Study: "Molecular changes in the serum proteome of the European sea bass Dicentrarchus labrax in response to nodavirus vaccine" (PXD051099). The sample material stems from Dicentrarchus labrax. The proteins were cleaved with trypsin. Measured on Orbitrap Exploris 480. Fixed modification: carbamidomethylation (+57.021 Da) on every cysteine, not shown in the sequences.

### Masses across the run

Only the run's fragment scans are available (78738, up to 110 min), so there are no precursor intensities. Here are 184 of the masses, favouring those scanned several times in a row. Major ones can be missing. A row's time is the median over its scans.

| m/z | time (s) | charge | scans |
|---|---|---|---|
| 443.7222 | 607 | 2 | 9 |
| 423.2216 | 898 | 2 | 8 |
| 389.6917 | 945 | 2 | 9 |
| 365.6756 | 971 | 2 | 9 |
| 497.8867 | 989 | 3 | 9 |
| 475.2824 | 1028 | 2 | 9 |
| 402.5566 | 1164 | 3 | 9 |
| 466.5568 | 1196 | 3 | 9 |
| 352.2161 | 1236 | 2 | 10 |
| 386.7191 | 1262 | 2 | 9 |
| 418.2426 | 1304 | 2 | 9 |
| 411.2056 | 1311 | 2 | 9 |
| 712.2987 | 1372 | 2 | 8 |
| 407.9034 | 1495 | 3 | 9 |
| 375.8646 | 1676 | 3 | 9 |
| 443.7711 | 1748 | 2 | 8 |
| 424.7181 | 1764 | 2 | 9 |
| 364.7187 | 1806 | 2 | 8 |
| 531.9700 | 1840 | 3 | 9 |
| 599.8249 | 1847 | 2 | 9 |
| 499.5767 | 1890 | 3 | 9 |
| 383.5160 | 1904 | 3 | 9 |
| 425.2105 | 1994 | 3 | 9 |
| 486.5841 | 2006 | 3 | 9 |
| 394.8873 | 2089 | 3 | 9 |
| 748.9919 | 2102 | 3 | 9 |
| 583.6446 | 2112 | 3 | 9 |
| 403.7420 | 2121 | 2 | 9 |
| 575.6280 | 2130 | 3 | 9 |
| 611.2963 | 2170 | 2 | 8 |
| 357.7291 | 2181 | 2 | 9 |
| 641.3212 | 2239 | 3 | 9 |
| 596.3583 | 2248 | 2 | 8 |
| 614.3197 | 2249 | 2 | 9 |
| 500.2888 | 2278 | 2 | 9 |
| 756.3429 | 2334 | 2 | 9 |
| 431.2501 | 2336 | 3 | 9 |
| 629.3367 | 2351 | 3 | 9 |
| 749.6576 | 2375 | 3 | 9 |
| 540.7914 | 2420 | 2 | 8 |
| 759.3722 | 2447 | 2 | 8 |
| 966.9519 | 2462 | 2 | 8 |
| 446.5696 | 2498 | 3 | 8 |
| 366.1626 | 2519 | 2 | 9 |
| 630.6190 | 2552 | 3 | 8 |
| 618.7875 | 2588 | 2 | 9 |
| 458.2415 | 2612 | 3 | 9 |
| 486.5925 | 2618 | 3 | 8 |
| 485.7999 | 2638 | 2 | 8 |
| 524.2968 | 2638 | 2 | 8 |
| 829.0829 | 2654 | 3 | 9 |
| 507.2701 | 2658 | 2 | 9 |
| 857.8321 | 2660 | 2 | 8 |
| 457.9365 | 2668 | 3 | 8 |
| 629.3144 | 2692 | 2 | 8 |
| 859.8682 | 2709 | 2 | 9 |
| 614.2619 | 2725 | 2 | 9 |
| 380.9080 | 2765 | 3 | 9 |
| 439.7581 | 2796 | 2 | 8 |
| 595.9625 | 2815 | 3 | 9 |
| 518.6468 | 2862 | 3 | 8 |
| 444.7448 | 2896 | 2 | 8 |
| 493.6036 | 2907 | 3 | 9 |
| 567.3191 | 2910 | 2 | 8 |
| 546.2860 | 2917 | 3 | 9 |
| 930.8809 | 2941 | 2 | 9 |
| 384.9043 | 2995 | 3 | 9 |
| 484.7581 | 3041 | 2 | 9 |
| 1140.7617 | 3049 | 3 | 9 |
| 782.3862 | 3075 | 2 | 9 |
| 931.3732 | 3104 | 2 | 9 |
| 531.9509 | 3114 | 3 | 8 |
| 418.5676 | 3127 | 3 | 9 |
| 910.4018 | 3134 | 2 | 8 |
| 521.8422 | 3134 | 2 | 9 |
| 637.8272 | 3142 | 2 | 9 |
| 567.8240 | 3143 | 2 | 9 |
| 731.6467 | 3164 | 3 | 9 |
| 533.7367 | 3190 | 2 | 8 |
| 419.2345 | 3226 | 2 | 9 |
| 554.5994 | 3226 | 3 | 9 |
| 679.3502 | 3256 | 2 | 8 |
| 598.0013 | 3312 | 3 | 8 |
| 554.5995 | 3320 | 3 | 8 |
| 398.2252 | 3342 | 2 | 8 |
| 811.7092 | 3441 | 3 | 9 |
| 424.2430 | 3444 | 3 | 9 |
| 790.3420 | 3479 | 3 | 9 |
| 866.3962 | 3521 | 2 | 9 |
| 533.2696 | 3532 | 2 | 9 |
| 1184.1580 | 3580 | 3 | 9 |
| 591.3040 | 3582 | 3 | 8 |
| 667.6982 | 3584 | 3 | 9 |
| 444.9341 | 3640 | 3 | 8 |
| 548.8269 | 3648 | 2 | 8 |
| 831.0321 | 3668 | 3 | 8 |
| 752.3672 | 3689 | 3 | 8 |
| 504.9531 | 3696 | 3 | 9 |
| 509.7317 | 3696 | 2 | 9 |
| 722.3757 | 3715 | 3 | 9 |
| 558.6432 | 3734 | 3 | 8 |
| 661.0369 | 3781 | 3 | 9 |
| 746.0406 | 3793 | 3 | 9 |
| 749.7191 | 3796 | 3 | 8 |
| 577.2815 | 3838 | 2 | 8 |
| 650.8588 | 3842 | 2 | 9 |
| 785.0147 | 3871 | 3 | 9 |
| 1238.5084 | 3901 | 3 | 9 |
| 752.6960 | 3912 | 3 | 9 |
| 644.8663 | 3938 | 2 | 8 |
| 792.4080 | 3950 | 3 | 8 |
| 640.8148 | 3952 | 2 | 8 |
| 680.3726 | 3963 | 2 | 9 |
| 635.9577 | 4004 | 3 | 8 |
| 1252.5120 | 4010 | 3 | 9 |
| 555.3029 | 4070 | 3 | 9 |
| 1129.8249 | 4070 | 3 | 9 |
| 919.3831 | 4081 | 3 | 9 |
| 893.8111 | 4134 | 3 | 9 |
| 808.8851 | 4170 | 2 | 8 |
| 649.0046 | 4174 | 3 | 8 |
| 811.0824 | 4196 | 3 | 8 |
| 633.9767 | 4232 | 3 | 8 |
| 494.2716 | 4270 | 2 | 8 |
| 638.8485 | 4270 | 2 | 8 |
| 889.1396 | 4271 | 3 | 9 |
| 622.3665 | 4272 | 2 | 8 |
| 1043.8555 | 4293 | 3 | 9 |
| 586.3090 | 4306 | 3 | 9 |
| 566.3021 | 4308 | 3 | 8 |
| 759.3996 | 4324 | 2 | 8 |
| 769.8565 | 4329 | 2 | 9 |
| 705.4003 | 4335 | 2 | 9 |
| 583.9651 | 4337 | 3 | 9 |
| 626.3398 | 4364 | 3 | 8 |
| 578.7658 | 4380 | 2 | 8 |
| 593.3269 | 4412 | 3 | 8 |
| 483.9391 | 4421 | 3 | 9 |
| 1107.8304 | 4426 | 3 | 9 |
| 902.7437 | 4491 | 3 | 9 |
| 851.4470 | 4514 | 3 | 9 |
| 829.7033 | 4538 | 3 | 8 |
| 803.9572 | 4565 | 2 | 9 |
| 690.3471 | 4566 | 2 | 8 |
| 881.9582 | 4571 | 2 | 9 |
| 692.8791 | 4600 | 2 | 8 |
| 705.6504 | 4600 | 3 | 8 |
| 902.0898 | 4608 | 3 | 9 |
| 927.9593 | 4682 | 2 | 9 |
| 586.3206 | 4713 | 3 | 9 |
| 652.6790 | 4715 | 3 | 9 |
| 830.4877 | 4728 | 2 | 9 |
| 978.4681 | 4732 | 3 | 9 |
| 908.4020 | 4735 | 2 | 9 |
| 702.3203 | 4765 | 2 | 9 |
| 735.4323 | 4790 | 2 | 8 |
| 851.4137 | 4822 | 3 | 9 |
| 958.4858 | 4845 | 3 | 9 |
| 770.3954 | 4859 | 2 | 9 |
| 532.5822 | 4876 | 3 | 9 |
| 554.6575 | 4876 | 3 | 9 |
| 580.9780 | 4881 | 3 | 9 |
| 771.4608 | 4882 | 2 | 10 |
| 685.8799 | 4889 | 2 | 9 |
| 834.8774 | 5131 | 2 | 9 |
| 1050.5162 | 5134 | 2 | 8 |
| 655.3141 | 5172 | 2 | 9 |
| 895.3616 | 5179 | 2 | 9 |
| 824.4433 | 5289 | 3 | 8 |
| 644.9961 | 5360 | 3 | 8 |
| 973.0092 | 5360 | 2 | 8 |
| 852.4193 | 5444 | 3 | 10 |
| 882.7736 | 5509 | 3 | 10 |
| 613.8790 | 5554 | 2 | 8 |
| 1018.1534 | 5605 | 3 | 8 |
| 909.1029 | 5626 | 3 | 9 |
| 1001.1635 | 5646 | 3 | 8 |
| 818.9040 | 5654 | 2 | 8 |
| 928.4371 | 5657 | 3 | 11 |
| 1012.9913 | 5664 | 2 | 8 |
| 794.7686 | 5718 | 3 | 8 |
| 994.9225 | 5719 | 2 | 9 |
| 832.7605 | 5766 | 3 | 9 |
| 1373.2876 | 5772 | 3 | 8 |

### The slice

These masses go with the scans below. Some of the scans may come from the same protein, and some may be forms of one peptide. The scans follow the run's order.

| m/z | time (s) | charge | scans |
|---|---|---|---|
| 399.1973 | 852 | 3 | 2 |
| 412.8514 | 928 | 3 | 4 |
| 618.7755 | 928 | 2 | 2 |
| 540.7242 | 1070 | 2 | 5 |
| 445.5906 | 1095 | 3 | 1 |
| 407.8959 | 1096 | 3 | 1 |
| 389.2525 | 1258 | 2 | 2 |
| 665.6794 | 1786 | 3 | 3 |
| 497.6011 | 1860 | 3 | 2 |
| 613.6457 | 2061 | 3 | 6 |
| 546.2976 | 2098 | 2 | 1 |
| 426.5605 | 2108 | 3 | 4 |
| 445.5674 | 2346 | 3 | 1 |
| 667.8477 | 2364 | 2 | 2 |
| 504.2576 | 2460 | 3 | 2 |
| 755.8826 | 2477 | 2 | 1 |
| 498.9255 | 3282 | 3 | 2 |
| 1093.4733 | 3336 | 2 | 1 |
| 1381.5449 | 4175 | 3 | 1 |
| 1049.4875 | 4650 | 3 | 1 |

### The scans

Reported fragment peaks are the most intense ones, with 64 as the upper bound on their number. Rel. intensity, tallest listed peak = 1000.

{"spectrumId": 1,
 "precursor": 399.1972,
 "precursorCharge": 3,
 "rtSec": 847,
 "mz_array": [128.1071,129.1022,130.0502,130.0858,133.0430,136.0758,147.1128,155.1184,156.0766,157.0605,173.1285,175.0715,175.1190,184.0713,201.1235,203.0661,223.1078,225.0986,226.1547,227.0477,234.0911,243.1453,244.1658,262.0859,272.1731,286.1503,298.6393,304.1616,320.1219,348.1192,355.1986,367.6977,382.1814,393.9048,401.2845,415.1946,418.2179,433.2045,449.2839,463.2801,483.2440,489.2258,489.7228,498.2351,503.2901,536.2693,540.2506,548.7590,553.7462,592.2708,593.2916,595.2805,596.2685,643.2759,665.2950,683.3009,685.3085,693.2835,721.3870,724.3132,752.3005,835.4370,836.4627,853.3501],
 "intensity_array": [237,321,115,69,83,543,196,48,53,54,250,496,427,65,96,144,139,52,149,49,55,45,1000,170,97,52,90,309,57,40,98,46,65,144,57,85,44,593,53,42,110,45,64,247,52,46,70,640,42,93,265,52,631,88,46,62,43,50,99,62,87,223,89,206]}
Interpretation: VTCNKGYEPK
Estimated probability: 99%
Other candidates: nothing close
Explained peaks: 147.1128 is y1; 244.1658 is y2; 536.2693 is y4; 593.2916 is y5; 721.3870 is y6; 835.4370 is y7; 418.2179 is y7++; 498.2351 is y8++; 548.7590 is y9++; 201.1235 is b2; 129.1022 is y1-H2O; 130.0858 is y1-NH3; 226.1547 is y2-H2O; 355.1986 is y3-H2O; 489.2258 is y8-H2O++; 489.7228 is y8-NH3++; 540.2506 is y9-NH3++; 173.1285 is a2; 234.0911 is internal-TC-CO; 243.1453 is internal-NK; 262.0859 is internal-TC; 133.0430 is immonium C(cam); 136.0758 is immonium Y

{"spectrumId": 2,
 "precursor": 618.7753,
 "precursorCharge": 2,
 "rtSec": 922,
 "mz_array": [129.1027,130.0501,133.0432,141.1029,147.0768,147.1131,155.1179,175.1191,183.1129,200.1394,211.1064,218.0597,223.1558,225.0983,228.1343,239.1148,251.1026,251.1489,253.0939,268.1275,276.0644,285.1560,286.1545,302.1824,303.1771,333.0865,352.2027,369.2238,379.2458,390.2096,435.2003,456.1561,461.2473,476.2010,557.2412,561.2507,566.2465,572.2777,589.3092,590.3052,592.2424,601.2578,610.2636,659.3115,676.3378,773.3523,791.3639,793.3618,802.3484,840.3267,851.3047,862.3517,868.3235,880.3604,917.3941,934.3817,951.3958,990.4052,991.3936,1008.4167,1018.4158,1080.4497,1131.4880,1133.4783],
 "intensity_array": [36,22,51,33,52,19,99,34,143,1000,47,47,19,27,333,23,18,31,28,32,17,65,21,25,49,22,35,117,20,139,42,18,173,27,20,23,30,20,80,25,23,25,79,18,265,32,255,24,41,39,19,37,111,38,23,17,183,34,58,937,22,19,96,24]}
Interpretation: RYDSCGEPPR
Estimated probability: 90%
Other candidates: nothing close
Explained peaks: 175.1191 is y1; 369.2238 is y3; 802.3484 is y7; 917.3941 is y8; 1080.4497 is y9; 435.2003 is b3; 868.3235 is b7; 352.2027 is y3-NH3; 851.3047 is b7-NH3; 840.3267 is a7; 610.2636 is precursor-NH3++; 133.0432 is immonium C(cam)

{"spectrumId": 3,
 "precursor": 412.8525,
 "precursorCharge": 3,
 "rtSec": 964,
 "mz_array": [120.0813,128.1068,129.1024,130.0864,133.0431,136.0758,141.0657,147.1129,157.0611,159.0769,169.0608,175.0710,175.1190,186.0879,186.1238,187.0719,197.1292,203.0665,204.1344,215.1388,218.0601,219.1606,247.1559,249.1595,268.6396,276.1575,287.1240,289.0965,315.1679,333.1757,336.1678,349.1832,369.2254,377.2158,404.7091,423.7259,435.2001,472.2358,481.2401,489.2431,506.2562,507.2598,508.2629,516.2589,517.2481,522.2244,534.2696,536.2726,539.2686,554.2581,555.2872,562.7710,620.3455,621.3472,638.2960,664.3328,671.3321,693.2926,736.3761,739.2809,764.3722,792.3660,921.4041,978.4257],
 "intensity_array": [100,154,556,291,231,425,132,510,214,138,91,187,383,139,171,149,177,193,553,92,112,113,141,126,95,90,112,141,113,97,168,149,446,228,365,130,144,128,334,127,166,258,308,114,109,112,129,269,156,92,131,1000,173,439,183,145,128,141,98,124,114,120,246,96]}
Same neutral mass as scan 2, at another charge. Recurring here: scan 2's b3, y1 and y3.
Interpretation: RYDSCGEPPR
Estimated probability: 99%
Other candidates: nothing close
Explained peaks: 175.1190 is y1; 369.2254 is y3; 555.2872 is y5; 435.2001 is b3; 522.2244 is b4; 739.2809 is b6; 481.2401 is y4-NH3; 133.0431 is immonium C(cam); 136.0758 is immonium Y

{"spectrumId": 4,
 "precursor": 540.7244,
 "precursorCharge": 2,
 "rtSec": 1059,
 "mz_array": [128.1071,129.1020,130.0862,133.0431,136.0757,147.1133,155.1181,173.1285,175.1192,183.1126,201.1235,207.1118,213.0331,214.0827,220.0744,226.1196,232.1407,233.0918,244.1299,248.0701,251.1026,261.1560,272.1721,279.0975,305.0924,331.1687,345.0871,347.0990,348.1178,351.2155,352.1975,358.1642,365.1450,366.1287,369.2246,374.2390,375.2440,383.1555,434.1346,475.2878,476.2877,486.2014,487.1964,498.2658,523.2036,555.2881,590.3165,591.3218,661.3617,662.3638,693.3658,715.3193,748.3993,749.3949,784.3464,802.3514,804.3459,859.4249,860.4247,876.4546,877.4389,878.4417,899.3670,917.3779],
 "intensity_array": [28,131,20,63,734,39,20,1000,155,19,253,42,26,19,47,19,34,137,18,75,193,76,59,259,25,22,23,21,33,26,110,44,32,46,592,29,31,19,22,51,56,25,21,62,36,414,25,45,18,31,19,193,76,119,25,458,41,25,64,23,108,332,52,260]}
Relative to scan 3, the neutral mass is about 156.10 Da lighter. Shared peaks include scan 3's y1, y3 and y5. Moved by the same mass: scan 3's b3 to 279.0975 (b2 here), b4 to 366.1287 (b3 here).
Interpretation: YDSCGEPPR
Estimated probability: 99%
Other candidates: nothing close
Explained peaks: 175.1192 is y1; 272.1721 is y2; 369.2246 is y3; 498.2658 is y4; 555.2881 is y5; 715.3193 is y6; 358.1642 is y6++; 802.3514 is y7; 917.3779 is y8; 279.0975 is b2; 366.1287 is b3; 351.2155 is y3-H2O; 352.1975 is y3-NH3; 784.3464 is y7-H2O; 899.3670 is y8-H2O; 348.1178 is b3-H2O; 251.1026 is a2; 220.0744 is internal-SC-CO; 248.0701 is internal-SC; 305.0924 is internal-SCG; 347.0990 is internal-CGE; 434.1346 is internal-SCGE; 133.0431 is immonium C(cam); 136.0757 is immonium Y

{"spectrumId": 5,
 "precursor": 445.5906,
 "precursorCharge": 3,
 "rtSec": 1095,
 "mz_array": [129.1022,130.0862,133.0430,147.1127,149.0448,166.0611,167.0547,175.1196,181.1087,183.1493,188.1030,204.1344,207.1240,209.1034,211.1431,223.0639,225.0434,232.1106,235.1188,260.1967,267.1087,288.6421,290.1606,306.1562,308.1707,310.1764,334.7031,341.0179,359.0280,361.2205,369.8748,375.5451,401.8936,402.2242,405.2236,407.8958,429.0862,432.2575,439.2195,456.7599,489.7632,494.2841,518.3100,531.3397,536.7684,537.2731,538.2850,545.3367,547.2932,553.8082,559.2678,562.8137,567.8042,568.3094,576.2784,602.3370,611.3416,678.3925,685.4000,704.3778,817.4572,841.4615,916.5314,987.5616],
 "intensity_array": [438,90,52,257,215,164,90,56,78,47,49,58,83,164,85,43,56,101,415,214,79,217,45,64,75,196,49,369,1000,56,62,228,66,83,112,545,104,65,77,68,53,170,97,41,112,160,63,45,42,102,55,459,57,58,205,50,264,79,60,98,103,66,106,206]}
Interpretation: IPHAVIKHEYK
Estimated probability: 99%
Other candidates: nothing close
Explained peaks: 147.1127 is y1; 310.1764 is y2; 439.2195 is y3; 576.2784 is y4; 288.6421 is y4++; 704.3778 is y5; 817.4572 is y6; 916.5314 is y7; 987.5616 is y8; 494.2841 is y8++; 562.8137 is y9++; 375.5451 is y9+++; 611.3416 is y10++; 407.8958 is y10+++; 211.1431 is b2; 518.3100 is b5; 129.1022 is y1-H2O; 130.0862 is y1-NH3; 553.8082 is y9-H2O++; 602.3370 is y10-H2O++; 183.1493 is a2; 306.1562 is internal-PHA; 308.1707 is internal-HAV; 405.2236 is internal-PHAV

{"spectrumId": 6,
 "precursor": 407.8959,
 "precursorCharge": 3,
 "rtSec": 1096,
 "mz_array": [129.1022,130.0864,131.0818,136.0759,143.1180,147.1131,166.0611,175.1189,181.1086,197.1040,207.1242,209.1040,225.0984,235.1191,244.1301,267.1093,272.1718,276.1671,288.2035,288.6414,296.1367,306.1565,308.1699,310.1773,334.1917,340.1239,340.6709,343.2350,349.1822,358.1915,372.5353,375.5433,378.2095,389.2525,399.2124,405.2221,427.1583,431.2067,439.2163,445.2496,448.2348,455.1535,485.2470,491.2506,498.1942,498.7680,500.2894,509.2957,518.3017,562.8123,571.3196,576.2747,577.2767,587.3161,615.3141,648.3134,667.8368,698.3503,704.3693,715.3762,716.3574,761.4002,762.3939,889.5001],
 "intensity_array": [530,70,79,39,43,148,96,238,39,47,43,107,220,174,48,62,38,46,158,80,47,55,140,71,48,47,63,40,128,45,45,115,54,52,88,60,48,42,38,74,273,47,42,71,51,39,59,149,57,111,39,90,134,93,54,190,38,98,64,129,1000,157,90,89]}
Against scan 5, this peptide measures about 113.08 Da lighter. The peaks in common include that scan's y1, y2, y3, y4, y4++, y5, y9++ and y9+++. Moved by the same mass: scan 5's b5 to 405.2221 (b4 here).
Interpretation: PHAVIKHEYK
Estimated probability: 99%
Other candidates: nothing close
Explained peaks: 147.1131 is y1; 310.1773 is y2; 439.2163 is y3; 576.2747 is y4; 288.6414 is y4++; 704.3693 is y5; 562.8123 is y9++; 375.5433 is y9+++; 235.1191 is b2; 306.1565 is b3; 405.2221 is b4; 518.3017 is b5; 129.1022 is y1-H2O; 130.0864 is y1-NH3; 500.2894 is b5-H2O; 448.2348 is b8-NH3++; 207.1242 is a2; 308.1699 is internal-HAV; 136.0759 is immonium Y

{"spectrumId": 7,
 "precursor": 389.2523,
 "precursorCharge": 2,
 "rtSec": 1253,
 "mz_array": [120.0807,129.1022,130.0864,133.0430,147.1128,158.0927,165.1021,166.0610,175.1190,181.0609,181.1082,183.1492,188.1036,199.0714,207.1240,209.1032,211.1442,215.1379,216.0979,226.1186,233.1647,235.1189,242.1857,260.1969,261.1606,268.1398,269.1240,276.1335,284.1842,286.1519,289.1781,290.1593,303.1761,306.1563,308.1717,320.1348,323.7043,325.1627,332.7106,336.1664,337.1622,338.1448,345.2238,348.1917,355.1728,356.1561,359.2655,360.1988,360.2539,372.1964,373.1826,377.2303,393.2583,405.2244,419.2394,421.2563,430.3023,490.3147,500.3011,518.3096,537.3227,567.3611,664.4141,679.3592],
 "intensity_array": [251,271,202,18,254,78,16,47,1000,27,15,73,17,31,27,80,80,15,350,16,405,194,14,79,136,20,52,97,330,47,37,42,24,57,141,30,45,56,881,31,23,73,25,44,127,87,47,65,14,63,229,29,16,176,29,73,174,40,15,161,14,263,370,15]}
Compared with scan 5, the neutral mass is about 557.26 Da lighter. Recurring here: scan 5's b2, b5 and y1. Shifted by that mass, divided by the ion's charge: scan 5's y6 to 260.1969 (y2 here), y7 to 359.2655 (y3 here), y8 to 430.3023 (y4 here), y9++ to 284.1842 (y5++ here), y10++ to 332.7106 (y6++ here).
Interpretation: IPHAVIK
Estimated probability: 99%
Other candidates: nothing close
Explained peaks: 147.1128 is y1; 260.1969 is y2; 359.2655 is y3; 430.3023 is y4; 567.3611 is y5; 284.1842 is y5++; 664.4141 is y6; 332.7106 is y6++; 211.1442 is b2; 419.2394 is b4; 518.3096 is b5; 129.1022 is y1-H2O; 130.0864 is y1-NH3; 242.1857 is y2-H2O; 500.3011 is b5-H2O; 183.1492 is a2; 490.3147 is a5; 306.1563 is internal-PHA; 308.1717 is internal-HAV; 405.2244 is internal-PHAV; 421.2563 is internal-HAVI

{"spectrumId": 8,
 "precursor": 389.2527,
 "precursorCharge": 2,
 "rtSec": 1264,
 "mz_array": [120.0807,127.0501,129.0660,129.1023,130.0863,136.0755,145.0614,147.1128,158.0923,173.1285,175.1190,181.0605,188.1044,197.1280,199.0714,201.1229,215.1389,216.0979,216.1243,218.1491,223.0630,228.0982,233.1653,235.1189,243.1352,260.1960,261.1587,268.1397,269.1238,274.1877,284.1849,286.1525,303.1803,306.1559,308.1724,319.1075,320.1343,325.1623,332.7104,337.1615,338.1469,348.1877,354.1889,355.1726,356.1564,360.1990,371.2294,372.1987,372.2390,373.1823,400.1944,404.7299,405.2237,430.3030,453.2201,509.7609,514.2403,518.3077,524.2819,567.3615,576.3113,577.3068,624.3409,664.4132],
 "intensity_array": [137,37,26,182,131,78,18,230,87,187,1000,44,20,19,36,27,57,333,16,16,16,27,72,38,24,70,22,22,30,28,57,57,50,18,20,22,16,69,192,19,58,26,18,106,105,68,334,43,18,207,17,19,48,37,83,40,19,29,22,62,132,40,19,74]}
The same precursor as scan 7 and at about the same time. Recurring here: scan 7's b5, y1, y2, y4, y5, y5++, y6 and y6++.
Interpretation: IPHAVIK
Estimated probability: 95%
Other candidates: nothing close
Explained peaks: 147.1128 is y1; 260.1960 is y2; 430.3030 is y4; 567.3615 is y5; 284.1849 is y5++; 664.4132 is y6; 332.7104 is y6++; 518.3077 is b5; 129.1023 is y1-H2O; 130.0863 is y1-NH3

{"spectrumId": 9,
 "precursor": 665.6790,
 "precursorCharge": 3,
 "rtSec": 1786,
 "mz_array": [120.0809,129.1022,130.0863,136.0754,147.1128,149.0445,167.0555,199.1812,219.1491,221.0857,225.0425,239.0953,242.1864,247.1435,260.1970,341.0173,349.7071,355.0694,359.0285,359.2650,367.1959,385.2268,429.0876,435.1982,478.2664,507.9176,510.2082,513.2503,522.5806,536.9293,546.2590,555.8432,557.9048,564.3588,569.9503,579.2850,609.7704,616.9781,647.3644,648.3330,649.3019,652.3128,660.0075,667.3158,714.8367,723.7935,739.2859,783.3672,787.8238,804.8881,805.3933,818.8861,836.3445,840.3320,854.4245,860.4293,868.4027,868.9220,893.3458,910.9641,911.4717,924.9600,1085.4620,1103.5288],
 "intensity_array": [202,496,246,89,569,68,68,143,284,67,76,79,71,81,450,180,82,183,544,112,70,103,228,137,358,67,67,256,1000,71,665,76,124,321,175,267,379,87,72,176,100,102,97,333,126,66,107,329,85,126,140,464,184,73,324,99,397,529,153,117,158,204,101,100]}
Compared with scan 7, the neutral mass is about 1217.53 Da heavier. Shared peaks include that scan's y1, y2 and y3.
Interpretation: RYDSCGEPPRIPHAVIK
Estimated probability: 99%
Other candidates: nothing close
Explained peaks: 147.1128 is y1; 260.1970 is y2; 359.2650 is y3; 564.3588 is y10++; 435.1982 is b3; 739.2859 is b6; 609.7704 is b10++; 714.8367 is b12++; 783.3672 is b13++; 818.8861 is b14++; 924.9600 is b16++; 129.1022 is y1-H2O; 130.0863 is y1-NH3; 242.1864 is y2-H2O; 555.8432 is y10-NH3++; 910.9641 is y16-H2O++; 660.0075 is precursor-NH3+++; 136.0754 is immonium Y; 911.4717 is y16-H2O++ isotope

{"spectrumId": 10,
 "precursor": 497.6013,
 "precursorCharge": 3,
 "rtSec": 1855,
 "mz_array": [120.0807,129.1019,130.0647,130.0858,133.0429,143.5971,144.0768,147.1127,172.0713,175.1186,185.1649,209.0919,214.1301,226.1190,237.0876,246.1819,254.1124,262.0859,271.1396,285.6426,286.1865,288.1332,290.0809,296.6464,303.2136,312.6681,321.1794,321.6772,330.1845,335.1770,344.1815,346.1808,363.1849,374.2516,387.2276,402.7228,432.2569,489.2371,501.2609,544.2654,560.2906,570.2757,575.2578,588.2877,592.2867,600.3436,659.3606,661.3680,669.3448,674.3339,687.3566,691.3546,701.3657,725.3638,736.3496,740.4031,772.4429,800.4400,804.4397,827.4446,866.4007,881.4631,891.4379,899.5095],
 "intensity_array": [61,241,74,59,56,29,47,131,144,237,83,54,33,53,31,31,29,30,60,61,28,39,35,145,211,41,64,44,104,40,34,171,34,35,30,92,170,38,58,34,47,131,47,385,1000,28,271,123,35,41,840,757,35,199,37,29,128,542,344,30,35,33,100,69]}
Interpretation: GRWTSVLVCEKR
Estimated probability: 99%
Other candidates: nothing close
Explained peaks: 175.1186 is y1; 303.2136 is y2; 432.2569 is y3; 592.2867 is y4; 296.6464 is y4++; 691.3546 is y5; 346.1808 is y5++; 804.4397 is y6; 402.7228 is y6++; 214.1301 is b2; 501.2609 is b4; 588.2877 is b5; 687.3566 is b6; 344.1815 is b6++; 800.4400 is b7; 899.5095 is b8; 286.1865 is y2-NH3; 143.5971 is y2-NH3++; 575.2578 is y4-NH3; 288.1332 is y4-NH3++; 674.3339 is y5-NH3; 570.2757 is b5-H2O; 285.6426 is b5-H2O++; 669.3448 is b6-H2O; 335.1770 is b6-H2O++; 560.2906 is a5; 659.3606 is a6; 772.4429 is a7; 262.0859 is internal-CE-CO; 290.0809 is internal-CE; 133.0429 is immonium C(cam)

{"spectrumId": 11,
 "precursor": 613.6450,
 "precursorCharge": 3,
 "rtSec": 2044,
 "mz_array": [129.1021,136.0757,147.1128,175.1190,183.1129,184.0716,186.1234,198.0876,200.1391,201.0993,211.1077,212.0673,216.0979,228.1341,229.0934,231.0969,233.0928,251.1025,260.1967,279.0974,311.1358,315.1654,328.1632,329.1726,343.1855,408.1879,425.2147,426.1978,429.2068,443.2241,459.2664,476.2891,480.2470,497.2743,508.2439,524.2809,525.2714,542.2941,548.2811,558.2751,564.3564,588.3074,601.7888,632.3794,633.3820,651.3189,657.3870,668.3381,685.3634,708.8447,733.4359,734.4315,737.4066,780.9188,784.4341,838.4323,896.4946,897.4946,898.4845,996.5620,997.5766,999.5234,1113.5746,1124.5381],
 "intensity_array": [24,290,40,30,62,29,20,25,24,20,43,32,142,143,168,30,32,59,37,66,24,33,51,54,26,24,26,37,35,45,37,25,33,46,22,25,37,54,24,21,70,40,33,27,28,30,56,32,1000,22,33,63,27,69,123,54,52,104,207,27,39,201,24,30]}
Relative to scan 9, the neutral mass is about 156.10 Da lighter. Recurring here: that scan's y1, y2 and y10++. Moved by the same mass: scan 9's b3 to 279.0974 (b2 here).
Interpretation: YDSCGEPPRIPHAVIK
Estimated probability: 90%
Other candidates: nothing close
Explained peaks: 147.1128 is y1; 260.1967 is y2; 564.3564 is y10++; 657.3870 is y12++; 737.4066 is y13++; 780.9188 is y14++; 838.4323 is y15++; 279.0974 is b2; 129.1021 is y1-H2O; 251.1025 is a2; 136.0757 is immonium Y

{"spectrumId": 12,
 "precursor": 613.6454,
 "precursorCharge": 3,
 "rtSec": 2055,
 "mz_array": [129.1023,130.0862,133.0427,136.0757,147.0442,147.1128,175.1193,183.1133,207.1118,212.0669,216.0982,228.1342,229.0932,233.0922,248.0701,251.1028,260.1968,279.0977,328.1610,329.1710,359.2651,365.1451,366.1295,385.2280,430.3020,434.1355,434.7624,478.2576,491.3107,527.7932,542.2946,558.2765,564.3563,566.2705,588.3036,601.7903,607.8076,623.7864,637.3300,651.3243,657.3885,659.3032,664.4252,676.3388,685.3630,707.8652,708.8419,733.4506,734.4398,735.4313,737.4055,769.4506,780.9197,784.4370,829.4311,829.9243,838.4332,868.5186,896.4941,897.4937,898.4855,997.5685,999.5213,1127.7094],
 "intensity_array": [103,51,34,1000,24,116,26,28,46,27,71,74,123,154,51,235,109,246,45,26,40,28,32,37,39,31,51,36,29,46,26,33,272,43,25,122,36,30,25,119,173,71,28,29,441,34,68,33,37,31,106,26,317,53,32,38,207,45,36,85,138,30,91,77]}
The same precursor as scan 11 and at about the same time. Recurring here: that scan's b2, y1, y2, y10++, y12++, y13++, y14++ and y15++.
Interpretation: YDSCGEPPRIPHAVIK
Estimated probability: 99%
Other candidates: nothing close
Explained peaks: 147.1128 is y1; 260.1968 is y2; 359.2651 is y3; 430.3020 is y4; 1127.7094 is y10; 564.3563 is y10++; 657.3885 is y12++; 737.4055 is y13++; 780.9197 is y14++; 838.4332 is y15++; 279.0977 is b2; 366.1295 is b3; 129.1023 is y1-H2O; 130.0862 is y1-NH3; 829.4311 is y15-H2O++; 829.9243 is y15-NH3++; 251.1028 is a2; 248.0701 is internal-SC; 434.1355 is internal-SCGE; 133.0427 is immonium C(cam); 136.0757 is immonium Y

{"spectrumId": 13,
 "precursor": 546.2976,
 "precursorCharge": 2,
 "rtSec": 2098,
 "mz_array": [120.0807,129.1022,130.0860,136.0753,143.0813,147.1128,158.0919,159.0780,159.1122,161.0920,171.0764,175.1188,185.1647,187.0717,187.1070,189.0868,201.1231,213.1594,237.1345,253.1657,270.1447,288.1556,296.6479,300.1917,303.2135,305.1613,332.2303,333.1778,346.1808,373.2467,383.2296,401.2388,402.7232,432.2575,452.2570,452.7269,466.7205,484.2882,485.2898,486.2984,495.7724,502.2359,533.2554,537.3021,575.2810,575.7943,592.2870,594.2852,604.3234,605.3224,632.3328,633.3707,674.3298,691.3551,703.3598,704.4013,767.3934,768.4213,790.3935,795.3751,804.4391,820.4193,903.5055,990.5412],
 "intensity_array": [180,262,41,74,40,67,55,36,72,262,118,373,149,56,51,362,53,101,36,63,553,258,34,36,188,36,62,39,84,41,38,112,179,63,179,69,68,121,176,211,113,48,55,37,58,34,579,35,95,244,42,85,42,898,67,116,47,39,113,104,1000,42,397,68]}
Relative to scan 10, this peptide measures about 399.20 Da lighter. Recurring here: that scan's y2, y3, y4, y4++, y5, y5++, y6 and y6++. Shifted by that mass: scan 10's b5 to 189.0868 (b2 here), b6 to 288.1556 (b3 here), b7 to 401.2388 (b4 here).
Interpretation: TSVLVCEKR
Estimated probability: 99%
Other candidates: nothing close
Explained peaks: 175.1188 is y1; 303.2135 is y2; 432.2575 is y3; 592.2870 is y4; 296.6479 is y4++; 691.3551 is y5; 346.1808 is y5++; 804.4391 is y6; 402.7232 is y6++; 903.5055 is y7; 452.2570 is y7++; 990.5412 is y8; 495.7724 is y8++; 189.0868 is b2; 288.1556 is b3; 401.2388 is b4; 158.0919 is y1-NH3; 674.3298 is y5-NH3; 171.0764 is b2-H2O; 270.1447 is b3-H2O; 383.2296 is b4-H2O; 161.0920 is a2; 373.2467 is a4; 159.1122 is internal-SV-CO; 185.1647 is internal-VL-CO; 187.1070 is internal-SV; 213.1594 is internal-VL; 300.1917 is internal-SVL; 502.2359 is internal-LVCE

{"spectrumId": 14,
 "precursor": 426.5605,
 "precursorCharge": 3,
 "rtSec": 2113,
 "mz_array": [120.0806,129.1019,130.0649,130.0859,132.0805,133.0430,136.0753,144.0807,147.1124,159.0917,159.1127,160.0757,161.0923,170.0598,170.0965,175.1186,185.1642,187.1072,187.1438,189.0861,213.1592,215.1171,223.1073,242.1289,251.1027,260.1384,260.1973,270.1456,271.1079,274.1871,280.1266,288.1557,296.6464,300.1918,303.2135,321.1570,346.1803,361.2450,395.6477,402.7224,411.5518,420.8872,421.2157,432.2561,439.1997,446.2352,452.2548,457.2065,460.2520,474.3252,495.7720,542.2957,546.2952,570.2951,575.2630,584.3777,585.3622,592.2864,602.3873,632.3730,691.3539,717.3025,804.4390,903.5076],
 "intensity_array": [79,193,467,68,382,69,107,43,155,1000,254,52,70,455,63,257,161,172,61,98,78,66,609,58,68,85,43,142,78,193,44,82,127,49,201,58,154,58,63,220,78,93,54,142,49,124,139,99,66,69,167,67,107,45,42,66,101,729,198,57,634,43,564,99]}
Relative to scan 13, the neutral mass is about 186.08 Da heavier. Recurring here: that scan's y4++, y5, y5++, y6, y6++, y7, y7++ and y8++.
Interpretation: WTSVLVCEKR
Estimated probability: 99%
Other candidates: nothing close
Explained peaks: 175.1186 is y1; 303.2135 is y2; 432.2561 is y3; 592.2864 is y4; 296.6464 is y4++; 691.3539 is y5; 346.1803 is y5++; 804.4390 is y6; 402.7224 is y6++; 903.5076 is y7; 452.2548 is y7++; 495.7720 is y8++; 546.2952 is y9++; 575.2630 is y4-NH3; 260.1384 is a2; 420.8872 is precursor-NH3+++; 159.1127 is internal-SV-CO; 161.0923 is internal-TS-CO; 185.1642 is internal-VL-CO; 187.1072 is internal-SV; 189.0861 is internal-TS; 213.1592 is internal-VL; 270.1456 is internal-TSV-H2O; 288.1557 is internal-TSV; 300.1918 is internal-SVL; 133.0430 is immonium C(cam); 159.0917 is immonium W

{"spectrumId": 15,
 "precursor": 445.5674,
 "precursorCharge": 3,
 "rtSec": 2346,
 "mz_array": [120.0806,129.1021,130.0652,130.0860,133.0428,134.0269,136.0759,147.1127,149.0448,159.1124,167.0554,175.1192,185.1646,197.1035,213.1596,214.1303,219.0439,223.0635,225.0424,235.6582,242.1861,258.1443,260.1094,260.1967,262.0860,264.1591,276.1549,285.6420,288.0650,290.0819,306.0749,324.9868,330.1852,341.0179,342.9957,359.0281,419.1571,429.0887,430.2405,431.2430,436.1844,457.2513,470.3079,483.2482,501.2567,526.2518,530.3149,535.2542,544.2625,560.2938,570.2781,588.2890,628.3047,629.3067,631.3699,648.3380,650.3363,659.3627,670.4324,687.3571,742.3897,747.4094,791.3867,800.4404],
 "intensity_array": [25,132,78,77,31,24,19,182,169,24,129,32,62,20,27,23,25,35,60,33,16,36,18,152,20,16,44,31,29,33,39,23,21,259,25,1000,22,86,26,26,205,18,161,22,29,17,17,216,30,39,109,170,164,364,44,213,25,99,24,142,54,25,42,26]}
Against scan 10, this peptide measures about 156.10 Da lighter. The peaks in common include scan 10's b2, b4, b5, b6 and b7. Moved by the same mass: that scan's y2 to 147.1127 (y1 here), y3 to 276.1549 (y2 here), y4 to 436.1844 (y3 here), y5 to 535.2542 (y4 here), y6 to 648.3380 (y5 here).
Interpretation: GRWTSVLVCEK
Estimated probability: 99%
Other candidates: nothing close
Explained peaks: 147.1127 is y1; 276.1549 is y2; 436.1844 is y3; 535.2542 is y4; 648.3380 is y5; 747.4094 is y6; 214.1303 is b2; 501.2567 is b4; 588.2890 is b5; 687.3571 is b6; 800.4404 is b7; 129.1021 is y1-H2O; 130.0860 is y1-NH3; 258.1443 is y2-H2O; 419.1571 is y3-NH3; 197.1035 is b2-NH3; 483.2482 is b4-H2O; 570.2781 is b5-H2O; 285.6420 is b5-H2O++; 560.2938 is a5; 659.3627 is a6; 133.0428 is immonium C(cam)

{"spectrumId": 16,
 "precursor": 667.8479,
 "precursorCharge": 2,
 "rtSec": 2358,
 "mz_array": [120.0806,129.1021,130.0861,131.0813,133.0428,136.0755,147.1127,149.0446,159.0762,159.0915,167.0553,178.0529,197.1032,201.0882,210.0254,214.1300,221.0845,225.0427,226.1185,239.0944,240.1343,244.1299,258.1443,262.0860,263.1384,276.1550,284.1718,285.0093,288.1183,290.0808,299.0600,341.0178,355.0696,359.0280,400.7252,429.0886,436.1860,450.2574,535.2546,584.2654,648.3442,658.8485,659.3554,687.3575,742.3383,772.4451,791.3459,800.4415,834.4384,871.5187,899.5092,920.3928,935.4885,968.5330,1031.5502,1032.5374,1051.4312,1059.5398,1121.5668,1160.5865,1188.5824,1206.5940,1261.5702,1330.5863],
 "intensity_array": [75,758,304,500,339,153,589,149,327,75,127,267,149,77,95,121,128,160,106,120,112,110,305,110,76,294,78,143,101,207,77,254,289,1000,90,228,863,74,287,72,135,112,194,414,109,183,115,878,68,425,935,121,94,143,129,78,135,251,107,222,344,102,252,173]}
The same neutral mass as scan 15, in a different charge state and at about the same time. The peaks in common include that scan's b2, b6, b7, y1, y2, y3, y4 and y5.
Interpretation: GRWTSVLVCEK
Estimated probability: 99%
Other candidates: nothing close
Explained peaks: 147.1127 is y1; 276.1550 is y2; 436.1860 is y3; 535.2546 is y4; 648.3442 is y5; 834.4384 is y7; 935.4885 is y8; 1121.5668 is y9; 214.1300 is b2; 687.3575 is b6; 800.4415 is b7; 400.7252 is b7++; 899.5092 is b8; 450.2574 is b8++; 1059.5398 is b9; 1188.5824 is b10; 129.1021 is y1-H2O; 130.0861 is y1-NH3; 258.1443 is y2-H2O; 197.1032 is b2-NH3; 772.4451 is a7; 871.5187 is a8; 1031.5502 is a9; 1160.5865 is a10; 658.8485 is precursor-H2O++; 262.0860 is internal-CE-CO; 290.0808 is internal-CE; 133.0428 is immonium C(cam); 159.0915 is immonium W

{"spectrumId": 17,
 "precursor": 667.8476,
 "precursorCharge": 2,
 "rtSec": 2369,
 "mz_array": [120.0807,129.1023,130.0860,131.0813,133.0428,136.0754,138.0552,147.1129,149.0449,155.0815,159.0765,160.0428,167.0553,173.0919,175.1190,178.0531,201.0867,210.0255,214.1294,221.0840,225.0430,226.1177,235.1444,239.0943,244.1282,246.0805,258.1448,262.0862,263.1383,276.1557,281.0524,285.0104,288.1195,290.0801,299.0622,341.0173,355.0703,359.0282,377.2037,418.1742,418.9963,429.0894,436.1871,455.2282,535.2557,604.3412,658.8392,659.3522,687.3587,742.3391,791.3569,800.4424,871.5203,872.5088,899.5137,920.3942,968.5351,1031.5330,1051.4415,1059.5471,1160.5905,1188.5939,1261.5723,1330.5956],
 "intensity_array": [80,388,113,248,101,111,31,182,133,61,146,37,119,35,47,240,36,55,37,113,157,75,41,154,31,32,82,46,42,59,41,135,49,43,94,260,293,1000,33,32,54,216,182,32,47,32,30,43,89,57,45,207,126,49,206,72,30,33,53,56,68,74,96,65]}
The same neutral mass as scan 15, in a different charge state and at about the same time. Recurring here: scan 15's b2, b6, b7, y1, y2, y3 and y4.
Interpretation: GRWTSVLVCEK
Estimated probability: 99%
Other candidates: nothing close
Explained peaks: 147.1129 is y1; 276.1557 is y2; 436.1871 is y3; 535.2557 is y4; 214.1294 is b2; 687.3587 is b6; 800.4424 is b7; 899.5137 is b8; 1059.5471 is b9; 1188.5939 is b10; 129.1023 is y1-H2O; 130.0860 is y1-NH3; 258.1448 is y2-H2O; 418.1742 is y3-H2O; 871.5203 is a8; 1160.5905 is a10; 658.8392 is precursor-H2O++; 133.0428 is immonium C(cam)

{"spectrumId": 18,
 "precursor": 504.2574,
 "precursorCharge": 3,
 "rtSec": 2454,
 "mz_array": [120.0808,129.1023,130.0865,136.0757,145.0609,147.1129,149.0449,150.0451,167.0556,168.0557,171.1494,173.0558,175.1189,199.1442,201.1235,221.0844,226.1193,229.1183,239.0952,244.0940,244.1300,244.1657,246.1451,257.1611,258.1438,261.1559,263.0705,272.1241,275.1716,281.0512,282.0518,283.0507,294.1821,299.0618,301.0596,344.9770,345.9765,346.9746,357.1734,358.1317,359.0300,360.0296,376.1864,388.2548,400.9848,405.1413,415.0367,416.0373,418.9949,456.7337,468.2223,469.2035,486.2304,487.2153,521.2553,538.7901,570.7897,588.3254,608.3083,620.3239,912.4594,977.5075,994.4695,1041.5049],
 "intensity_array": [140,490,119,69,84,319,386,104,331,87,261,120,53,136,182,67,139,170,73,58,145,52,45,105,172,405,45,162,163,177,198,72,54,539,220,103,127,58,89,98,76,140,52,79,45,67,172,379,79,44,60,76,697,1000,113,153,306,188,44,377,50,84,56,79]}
Interpretation: DGVVVETDRM[+15.9949]FVK
Estimated probability: 99%
Other candidates: nothing close
Explained peaks: 147.1129 is y1; 912.4594 is y7; 456.7337 is y7++; 1041.5049 is y8; 521.2553 is y8++; 570.7897 is y9++; 620.3239 is y10++; 173.0558 is b2; 272.1241 is b3; 129.1023 is y1-H2O; 130.0865 is y1-NH3; 977.5075 is y8-CH4SO; 538.7901 is y9-CH4SO++; 588.3254 is y10-CH4SO++; 145.0609 is a2; 244.1300 is a3; 120.0808 is immonium F

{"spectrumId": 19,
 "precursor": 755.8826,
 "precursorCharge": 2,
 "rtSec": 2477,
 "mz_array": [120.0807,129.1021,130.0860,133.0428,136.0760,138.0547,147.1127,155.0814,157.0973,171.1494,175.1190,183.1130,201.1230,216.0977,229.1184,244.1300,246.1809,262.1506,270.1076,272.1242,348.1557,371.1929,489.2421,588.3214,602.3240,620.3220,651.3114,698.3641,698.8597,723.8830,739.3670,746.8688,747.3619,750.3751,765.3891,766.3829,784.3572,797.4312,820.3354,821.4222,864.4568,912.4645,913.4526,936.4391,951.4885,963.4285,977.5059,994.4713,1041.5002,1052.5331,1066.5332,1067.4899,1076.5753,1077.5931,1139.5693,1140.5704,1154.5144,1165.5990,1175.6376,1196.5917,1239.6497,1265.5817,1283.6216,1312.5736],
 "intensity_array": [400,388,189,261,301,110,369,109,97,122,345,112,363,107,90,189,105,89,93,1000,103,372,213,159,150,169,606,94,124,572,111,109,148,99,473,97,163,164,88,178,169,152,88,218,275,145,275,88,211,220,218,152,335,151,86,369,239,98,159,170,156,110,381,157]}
The same neutral mass as scan 18, at another charge and at about the same time. Shared peaks include that scan's b3, y1, y7, y8 and y10++.
Interpretation: DGVVVETDRM[+15.9949]FVK
Estimated probability: 98%
Other candidates: nothing close
Explained peaks: 147.1127 is y1; 246.1809 is y2; 912.4645 is y7; 1041.5002 is y8; 1140.5704 is y9; 1239.6497 is y10; 620.3220 is y10++; 698.3641 is y12++; 272.1242 is b3; 371.1929 is b4; 1265.5817 is b11; 129.1021 is y1-H2O; 130.0860 is y1-NH3; 977.5059 is y8-CH4SO; 1076.5753 is y9-CH4SO; 1175.6376 is y10-CH4SO; 588.3214 is y10-CH4SO++; 244.1300 is a3; 723.8830 is precursor-CH4SO++; 746.8688 is precursor-H2O++; 747.3619 is precursor-NH3++; 120.0807 is immonium F; 698.8597 is y12++ isotope
Likely also present: EVSGSTSVYLGQER (2+, m/z 756.37): 175.1190 is y1; 229.1184 is b2; 489.2421 is y4; 602.3240 is y5; 765.3891 is y6; 864.4568 is y7; 951.4885 is y8; 1052.5331 is y9; 1139.5693 is y10; 1196.5917 is y11; 1283.6216 is y12

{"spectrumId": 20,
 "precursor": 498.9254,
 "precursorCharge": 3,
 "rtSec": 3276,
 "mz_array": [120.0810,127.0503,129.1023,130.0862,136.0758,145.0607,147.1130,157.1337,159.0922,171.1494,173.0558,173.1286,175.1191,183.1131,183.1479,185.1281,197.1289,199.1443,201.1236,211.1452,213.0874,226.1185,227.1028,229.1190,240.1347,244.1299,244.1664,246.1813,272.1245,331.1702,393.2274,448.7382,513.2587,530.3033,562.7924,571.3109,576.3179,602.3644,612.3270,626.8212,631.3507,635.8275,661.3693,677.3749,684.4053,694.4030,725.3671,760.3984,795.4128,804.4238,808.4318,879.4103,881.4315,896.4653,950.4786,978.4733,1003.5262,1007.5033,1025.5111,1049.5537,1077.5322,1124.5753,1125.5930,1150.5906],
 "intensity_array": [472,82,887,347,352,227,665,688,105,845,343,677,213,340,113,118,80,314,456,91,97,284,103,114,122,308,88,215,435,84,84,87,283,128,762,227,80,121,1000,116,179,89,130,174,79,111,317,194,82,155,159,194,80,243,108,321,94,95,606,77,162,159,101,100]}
Relative to scan 18, this peptide measures about 16.00 Da lighter. The peaks in common include scan 18's b2, b3 and y1. Shifted by that mass, divided by the ion's charge: scan 18's y7 to 896.4653, y7++ to 448.7382, y8 to 1025.5111, y8++ to 513.2587, y9++ to 562.7924.
Interpretation: DGVVVETDRMFVK
Estimated probability: 99%
Other candidates: nothing close
Explained peaks: 147.1130 is y1; 246.1813 is y2; 197.1289 is y3++; 795.4128 is y6; 896.4653 is y7; 448.7382 is y7++; 1025.5111 is y8; 513.2587 is y8++; 1124.5753 is y9; 562.7924 is y9++; 612.3270 is y10++; 173.0558 is b2; 272.1245 is b3; 129.1023 is y1-H2O; 130.0862 is y1-NH3; 1007.5033 is y8-H2O; 145.0607 is a2; 244.1299 is a3; 120.0810 is immonium F

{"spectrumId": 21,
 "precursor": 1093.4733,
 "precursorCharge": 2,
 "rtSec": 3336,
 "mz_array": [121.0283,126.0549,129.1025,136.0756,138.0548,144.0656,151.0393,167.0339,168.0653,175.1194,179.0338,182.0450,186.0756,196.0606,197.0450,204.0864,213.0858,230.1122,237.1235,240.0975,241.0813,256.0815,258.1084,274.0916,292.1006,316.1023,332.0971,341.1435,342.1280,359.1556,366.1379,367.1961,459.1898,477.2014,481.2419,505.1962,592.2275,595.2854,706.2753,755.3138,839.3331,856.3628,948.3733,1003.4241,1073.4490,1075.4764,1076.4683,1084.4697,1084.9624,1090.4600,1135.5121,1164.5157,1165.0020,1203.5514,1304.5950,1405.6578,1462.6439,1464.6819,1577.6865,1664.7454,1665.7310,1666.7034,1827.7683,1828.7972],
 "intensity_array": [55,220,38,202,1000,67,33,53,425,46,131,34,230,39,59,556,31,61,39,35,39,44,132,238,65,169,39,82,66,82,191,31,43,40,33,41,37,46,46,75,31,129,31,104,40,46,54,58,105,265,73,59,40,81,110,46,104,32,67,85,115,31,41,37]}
Interpretation: QETYSDGTTLSFTCNNGYK
Estimated probability: 99%
Other candidates: nothing close
Explained peaks: 367.1961 is y3; 481.2419 is y4; 595.2854 is y5; 755.3138 is y6; 856.3628 is y7; 1003.4241 is y8; 1090.4600 is y9; 1203.5514 is y10; 1304.5950 is y11; 1405.6578 is y12; 1462.6439 is y13; 1577.6865 is y14; 1664.7454 is y15; 1827.7683 is y16; 258.1084 is b2; 359.1556 is b3; 129.1025 is y1-H2O; 839.3331 is y7-NH3; 1073.4490 is y9-NH3; 240.0975 is b2-H2O; 241.0813 is b2-NH3; 341.1435 is b3-H2O; 342.1280 is b3-NH3; 505.1962 is b4-NH3; 592.2275 is b5-NH3; 706.2753 is b6-H2O; 230.1122 is a2; 1084.4697 is precursor-H2O++; 1084.9624 is precursor-NH3++; 136.0756 is immonium Y

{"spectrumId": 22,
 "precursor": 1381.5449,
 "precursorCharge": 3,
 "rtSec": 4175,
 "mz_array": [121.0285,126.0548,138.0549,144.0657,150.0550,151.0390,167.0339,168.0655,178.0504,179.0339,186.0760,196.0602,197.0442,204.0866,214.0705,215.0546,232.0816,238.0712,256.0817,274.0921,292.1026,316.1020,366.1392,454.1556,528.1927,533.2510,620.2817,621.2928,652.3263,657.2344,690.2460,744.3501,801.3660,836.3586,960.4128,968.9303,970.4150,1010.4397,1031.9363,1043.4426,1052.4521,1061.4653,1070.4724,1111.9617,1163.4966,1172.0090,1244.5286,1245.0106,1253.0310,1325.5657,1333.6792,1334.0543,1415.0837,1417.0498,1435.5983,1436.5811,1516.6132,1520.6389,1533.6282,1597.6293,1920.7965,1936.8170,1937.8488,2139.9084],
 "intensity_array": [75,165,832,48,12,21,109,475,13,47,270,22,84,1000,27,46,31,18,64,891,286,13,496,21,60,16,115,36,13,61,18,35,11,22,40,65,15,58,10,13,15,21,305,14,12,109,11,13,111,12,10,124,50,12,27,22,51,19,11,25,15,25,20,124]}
Interpretation: SIFCVHGN[+2204.7724]WTDSPTCR as its M+1 isotope
Estimated probability: 90%
Other candidates: nothing close
Explained peaks: 533.2510 is y4; 620.2817 is y5; 836.3586 is y7; 744.3501 is b6; 801.3660 is b7; 138.0549 is ox HexNAc fragment; 144.0657 is ox HexNAc fragment; 168.0655 is ox HexNAc-2H2O; 186.0760 is ox HexNAc-H2O; 204.0866 is ox HexNAc; 274.0921 is ox NeuAc-H2O; 292.1026 is ox NeuAc; 366.1392 is ox HexHexNAc; 528.1927 is ox Hex2HexNAc; 657.2344 is ox HexHexNAcNeuAc; 968.9303 is Y0++; 1070.4724 is Y1++; 1172.0090 is Y2++; 1253.0310 is Y3++; 1334.0543 is Y4++; 1415.0837 is Y5++; 2139.9084 is Y1

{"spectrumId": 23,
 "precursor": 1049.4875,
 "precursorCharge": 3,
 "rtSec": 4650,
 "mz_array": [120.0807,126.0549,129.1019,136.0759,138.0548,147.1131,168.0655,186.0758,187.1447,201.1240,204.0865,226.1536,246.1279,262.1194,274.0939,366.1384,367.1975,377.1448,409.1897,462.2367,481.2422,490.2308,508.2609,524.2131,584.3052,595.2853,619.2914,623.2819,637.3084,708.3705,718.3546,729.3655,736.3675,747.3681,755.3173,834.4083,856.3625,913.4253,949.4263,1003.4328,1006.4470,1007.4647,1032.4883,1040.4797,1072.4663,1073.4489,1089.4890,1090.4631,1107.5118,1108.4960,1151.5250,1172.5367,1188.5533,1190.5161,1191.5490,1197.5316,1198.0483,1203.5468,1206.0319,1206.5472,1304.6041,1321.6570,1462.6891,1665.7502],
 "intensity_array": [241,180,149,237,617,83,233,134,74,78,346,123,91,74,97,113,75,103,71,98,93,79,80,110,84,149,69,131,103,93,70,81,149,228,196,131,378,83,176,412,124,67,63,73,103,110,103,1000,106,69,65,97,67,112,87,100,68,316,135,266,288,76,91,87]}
Against scan 21, this peptide measures about 960.51 Da heavier. The peaks in common include that scan's y4, y5, y6, y7, y8, y9, y10 and y11.
Interpretation: LDGGFFVPKQETYSDGTTLSFTCNNGYK
Estimated probability: 99%
Other candidates: nothing close
Explained peaks: 147.1131 is y1; 367.1975 is y3; 481.2422 is y4; 595.2853 is y5; 755.3173 is y6; 856.3625 is y7; 1003.4328 is y8; 1090.4631 is y9; 1203.5468 is y10; 1304.6041 is y11; 490.2308 is b5; 736.3675 is b7; 129.1019 is y1-H2O; 1073.4489 is y9-NH3; 1197.5316 is y21-NH3++; 619.2914 is b6-H2O; 718.3546 is b7-H2O; 913.4253 is b17-NH3++; 201.1240 is a2; 462.2367 is a5; 708.3705 is a7; 226.1536 is internal-PK; 262.1194 is internal-GGF; 377.1448 is internal-DGGF; 409.1897 is internal-GGFF; 584.3052 is internal-PKQET; 747.3681 is internal-PKQETY; 120.0807 is immonium F; 136.0759 is immonium Y

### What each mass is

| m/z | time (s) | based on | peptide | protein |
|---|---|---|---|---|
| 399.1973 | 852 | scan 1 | VTCNKGYEPK | Sushi domain-containing protein (A0A8C4H848) |
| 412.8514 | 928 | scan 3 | RYDSCGEPPR | Sushi domain-containing protein (A0A8C4H848) |
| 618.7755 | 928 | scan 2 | RYDSCGEPPR | Sushi domain-containing protein (A0A8C4H848) |
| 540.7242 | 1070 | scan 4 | YDSCGEPPR | Sushi domain-containing protein (A0A8C4H848) |
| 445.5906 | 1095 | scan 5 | IPHAVIKHEYK | Sushi domain-containing protein (A0A8C4H848) |
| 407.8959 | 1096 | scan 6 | PHAVIKHEYK | Sushi domain-containing protein (A0A8C4H848) |
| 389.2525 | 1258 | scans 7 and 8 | IPHAVIK | Sushi domain-containing protein (A0A8C4H848) |
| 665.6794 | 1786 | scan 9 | RYDSCGEPPRIPHAVIK | Sushi domain-containing protein (A0A8C4H848) |
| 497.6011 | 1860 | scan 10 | GRWTSVLVCEKR | Sushi domain-containing protein (A0A8C4H848) |
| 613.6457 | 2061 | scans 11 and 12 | YDSCGEPPRIPHAVIK | Sushi domain-containing protein (A0A8C4H848) |
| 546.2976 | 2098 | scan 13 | TSVLVCEKR | Sushi domain-containing protein (A0A8C4H848) |
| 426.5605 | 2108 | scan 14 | WTSVLVCEKR | Sushi domain-containing protein (A0A8C4H848) |
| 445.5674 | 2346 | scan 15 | GRWTSVLVCEK | Sushi domain-containing protein (A0A8C4H848) |
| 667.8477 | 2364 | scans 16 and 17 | GRWTSVLVCEK | Sushi domain-containing protein (A0A8C4H848) |
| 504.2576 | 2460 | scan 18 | DGVVVETDRM[+15.9949]FVK | Sushi domain-containing protein (A0A8C4H848) |
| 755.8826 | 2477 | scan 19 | DGVVVETDRM[+15.9949]FVK | Sushi domain-containing protein (A0A8C4H848) |
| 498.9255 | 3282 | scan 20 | DGVVVETDRMFVK | Sushi domain-containing protein (A0A8C4H848) |
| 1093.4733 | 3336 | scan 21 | QETYSDGTTLSFTCNNGYK | Sushi domain-containing protein (A0A8C4H848) |
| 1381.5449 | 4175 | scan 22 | SIFCVHGN[+2204.7724]WTDSPTCR as its M+1 isotope | Sushi domain-containing protein (A0A8C4H848) |
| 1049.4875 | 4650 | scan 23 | LDGGFFVPKQETYSDGTTLSFTCNNGYK | Sushi domain-containing protein (A0A8C4H848) |

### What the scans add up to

- Scans 1, 2, 3, 4, 5, 6, 7, 8, 9, 10, 11, 12, 13, 14, 15, 16, 17, 18, 19, 20, 21, 22 and 23: 16 peptides of Sushi domain-containing protein (LOC127362481, A0A8C4H848). These scans cover residues 32-59, 114-123, 134-165, 192-207 and 267-279 of its 376 residues.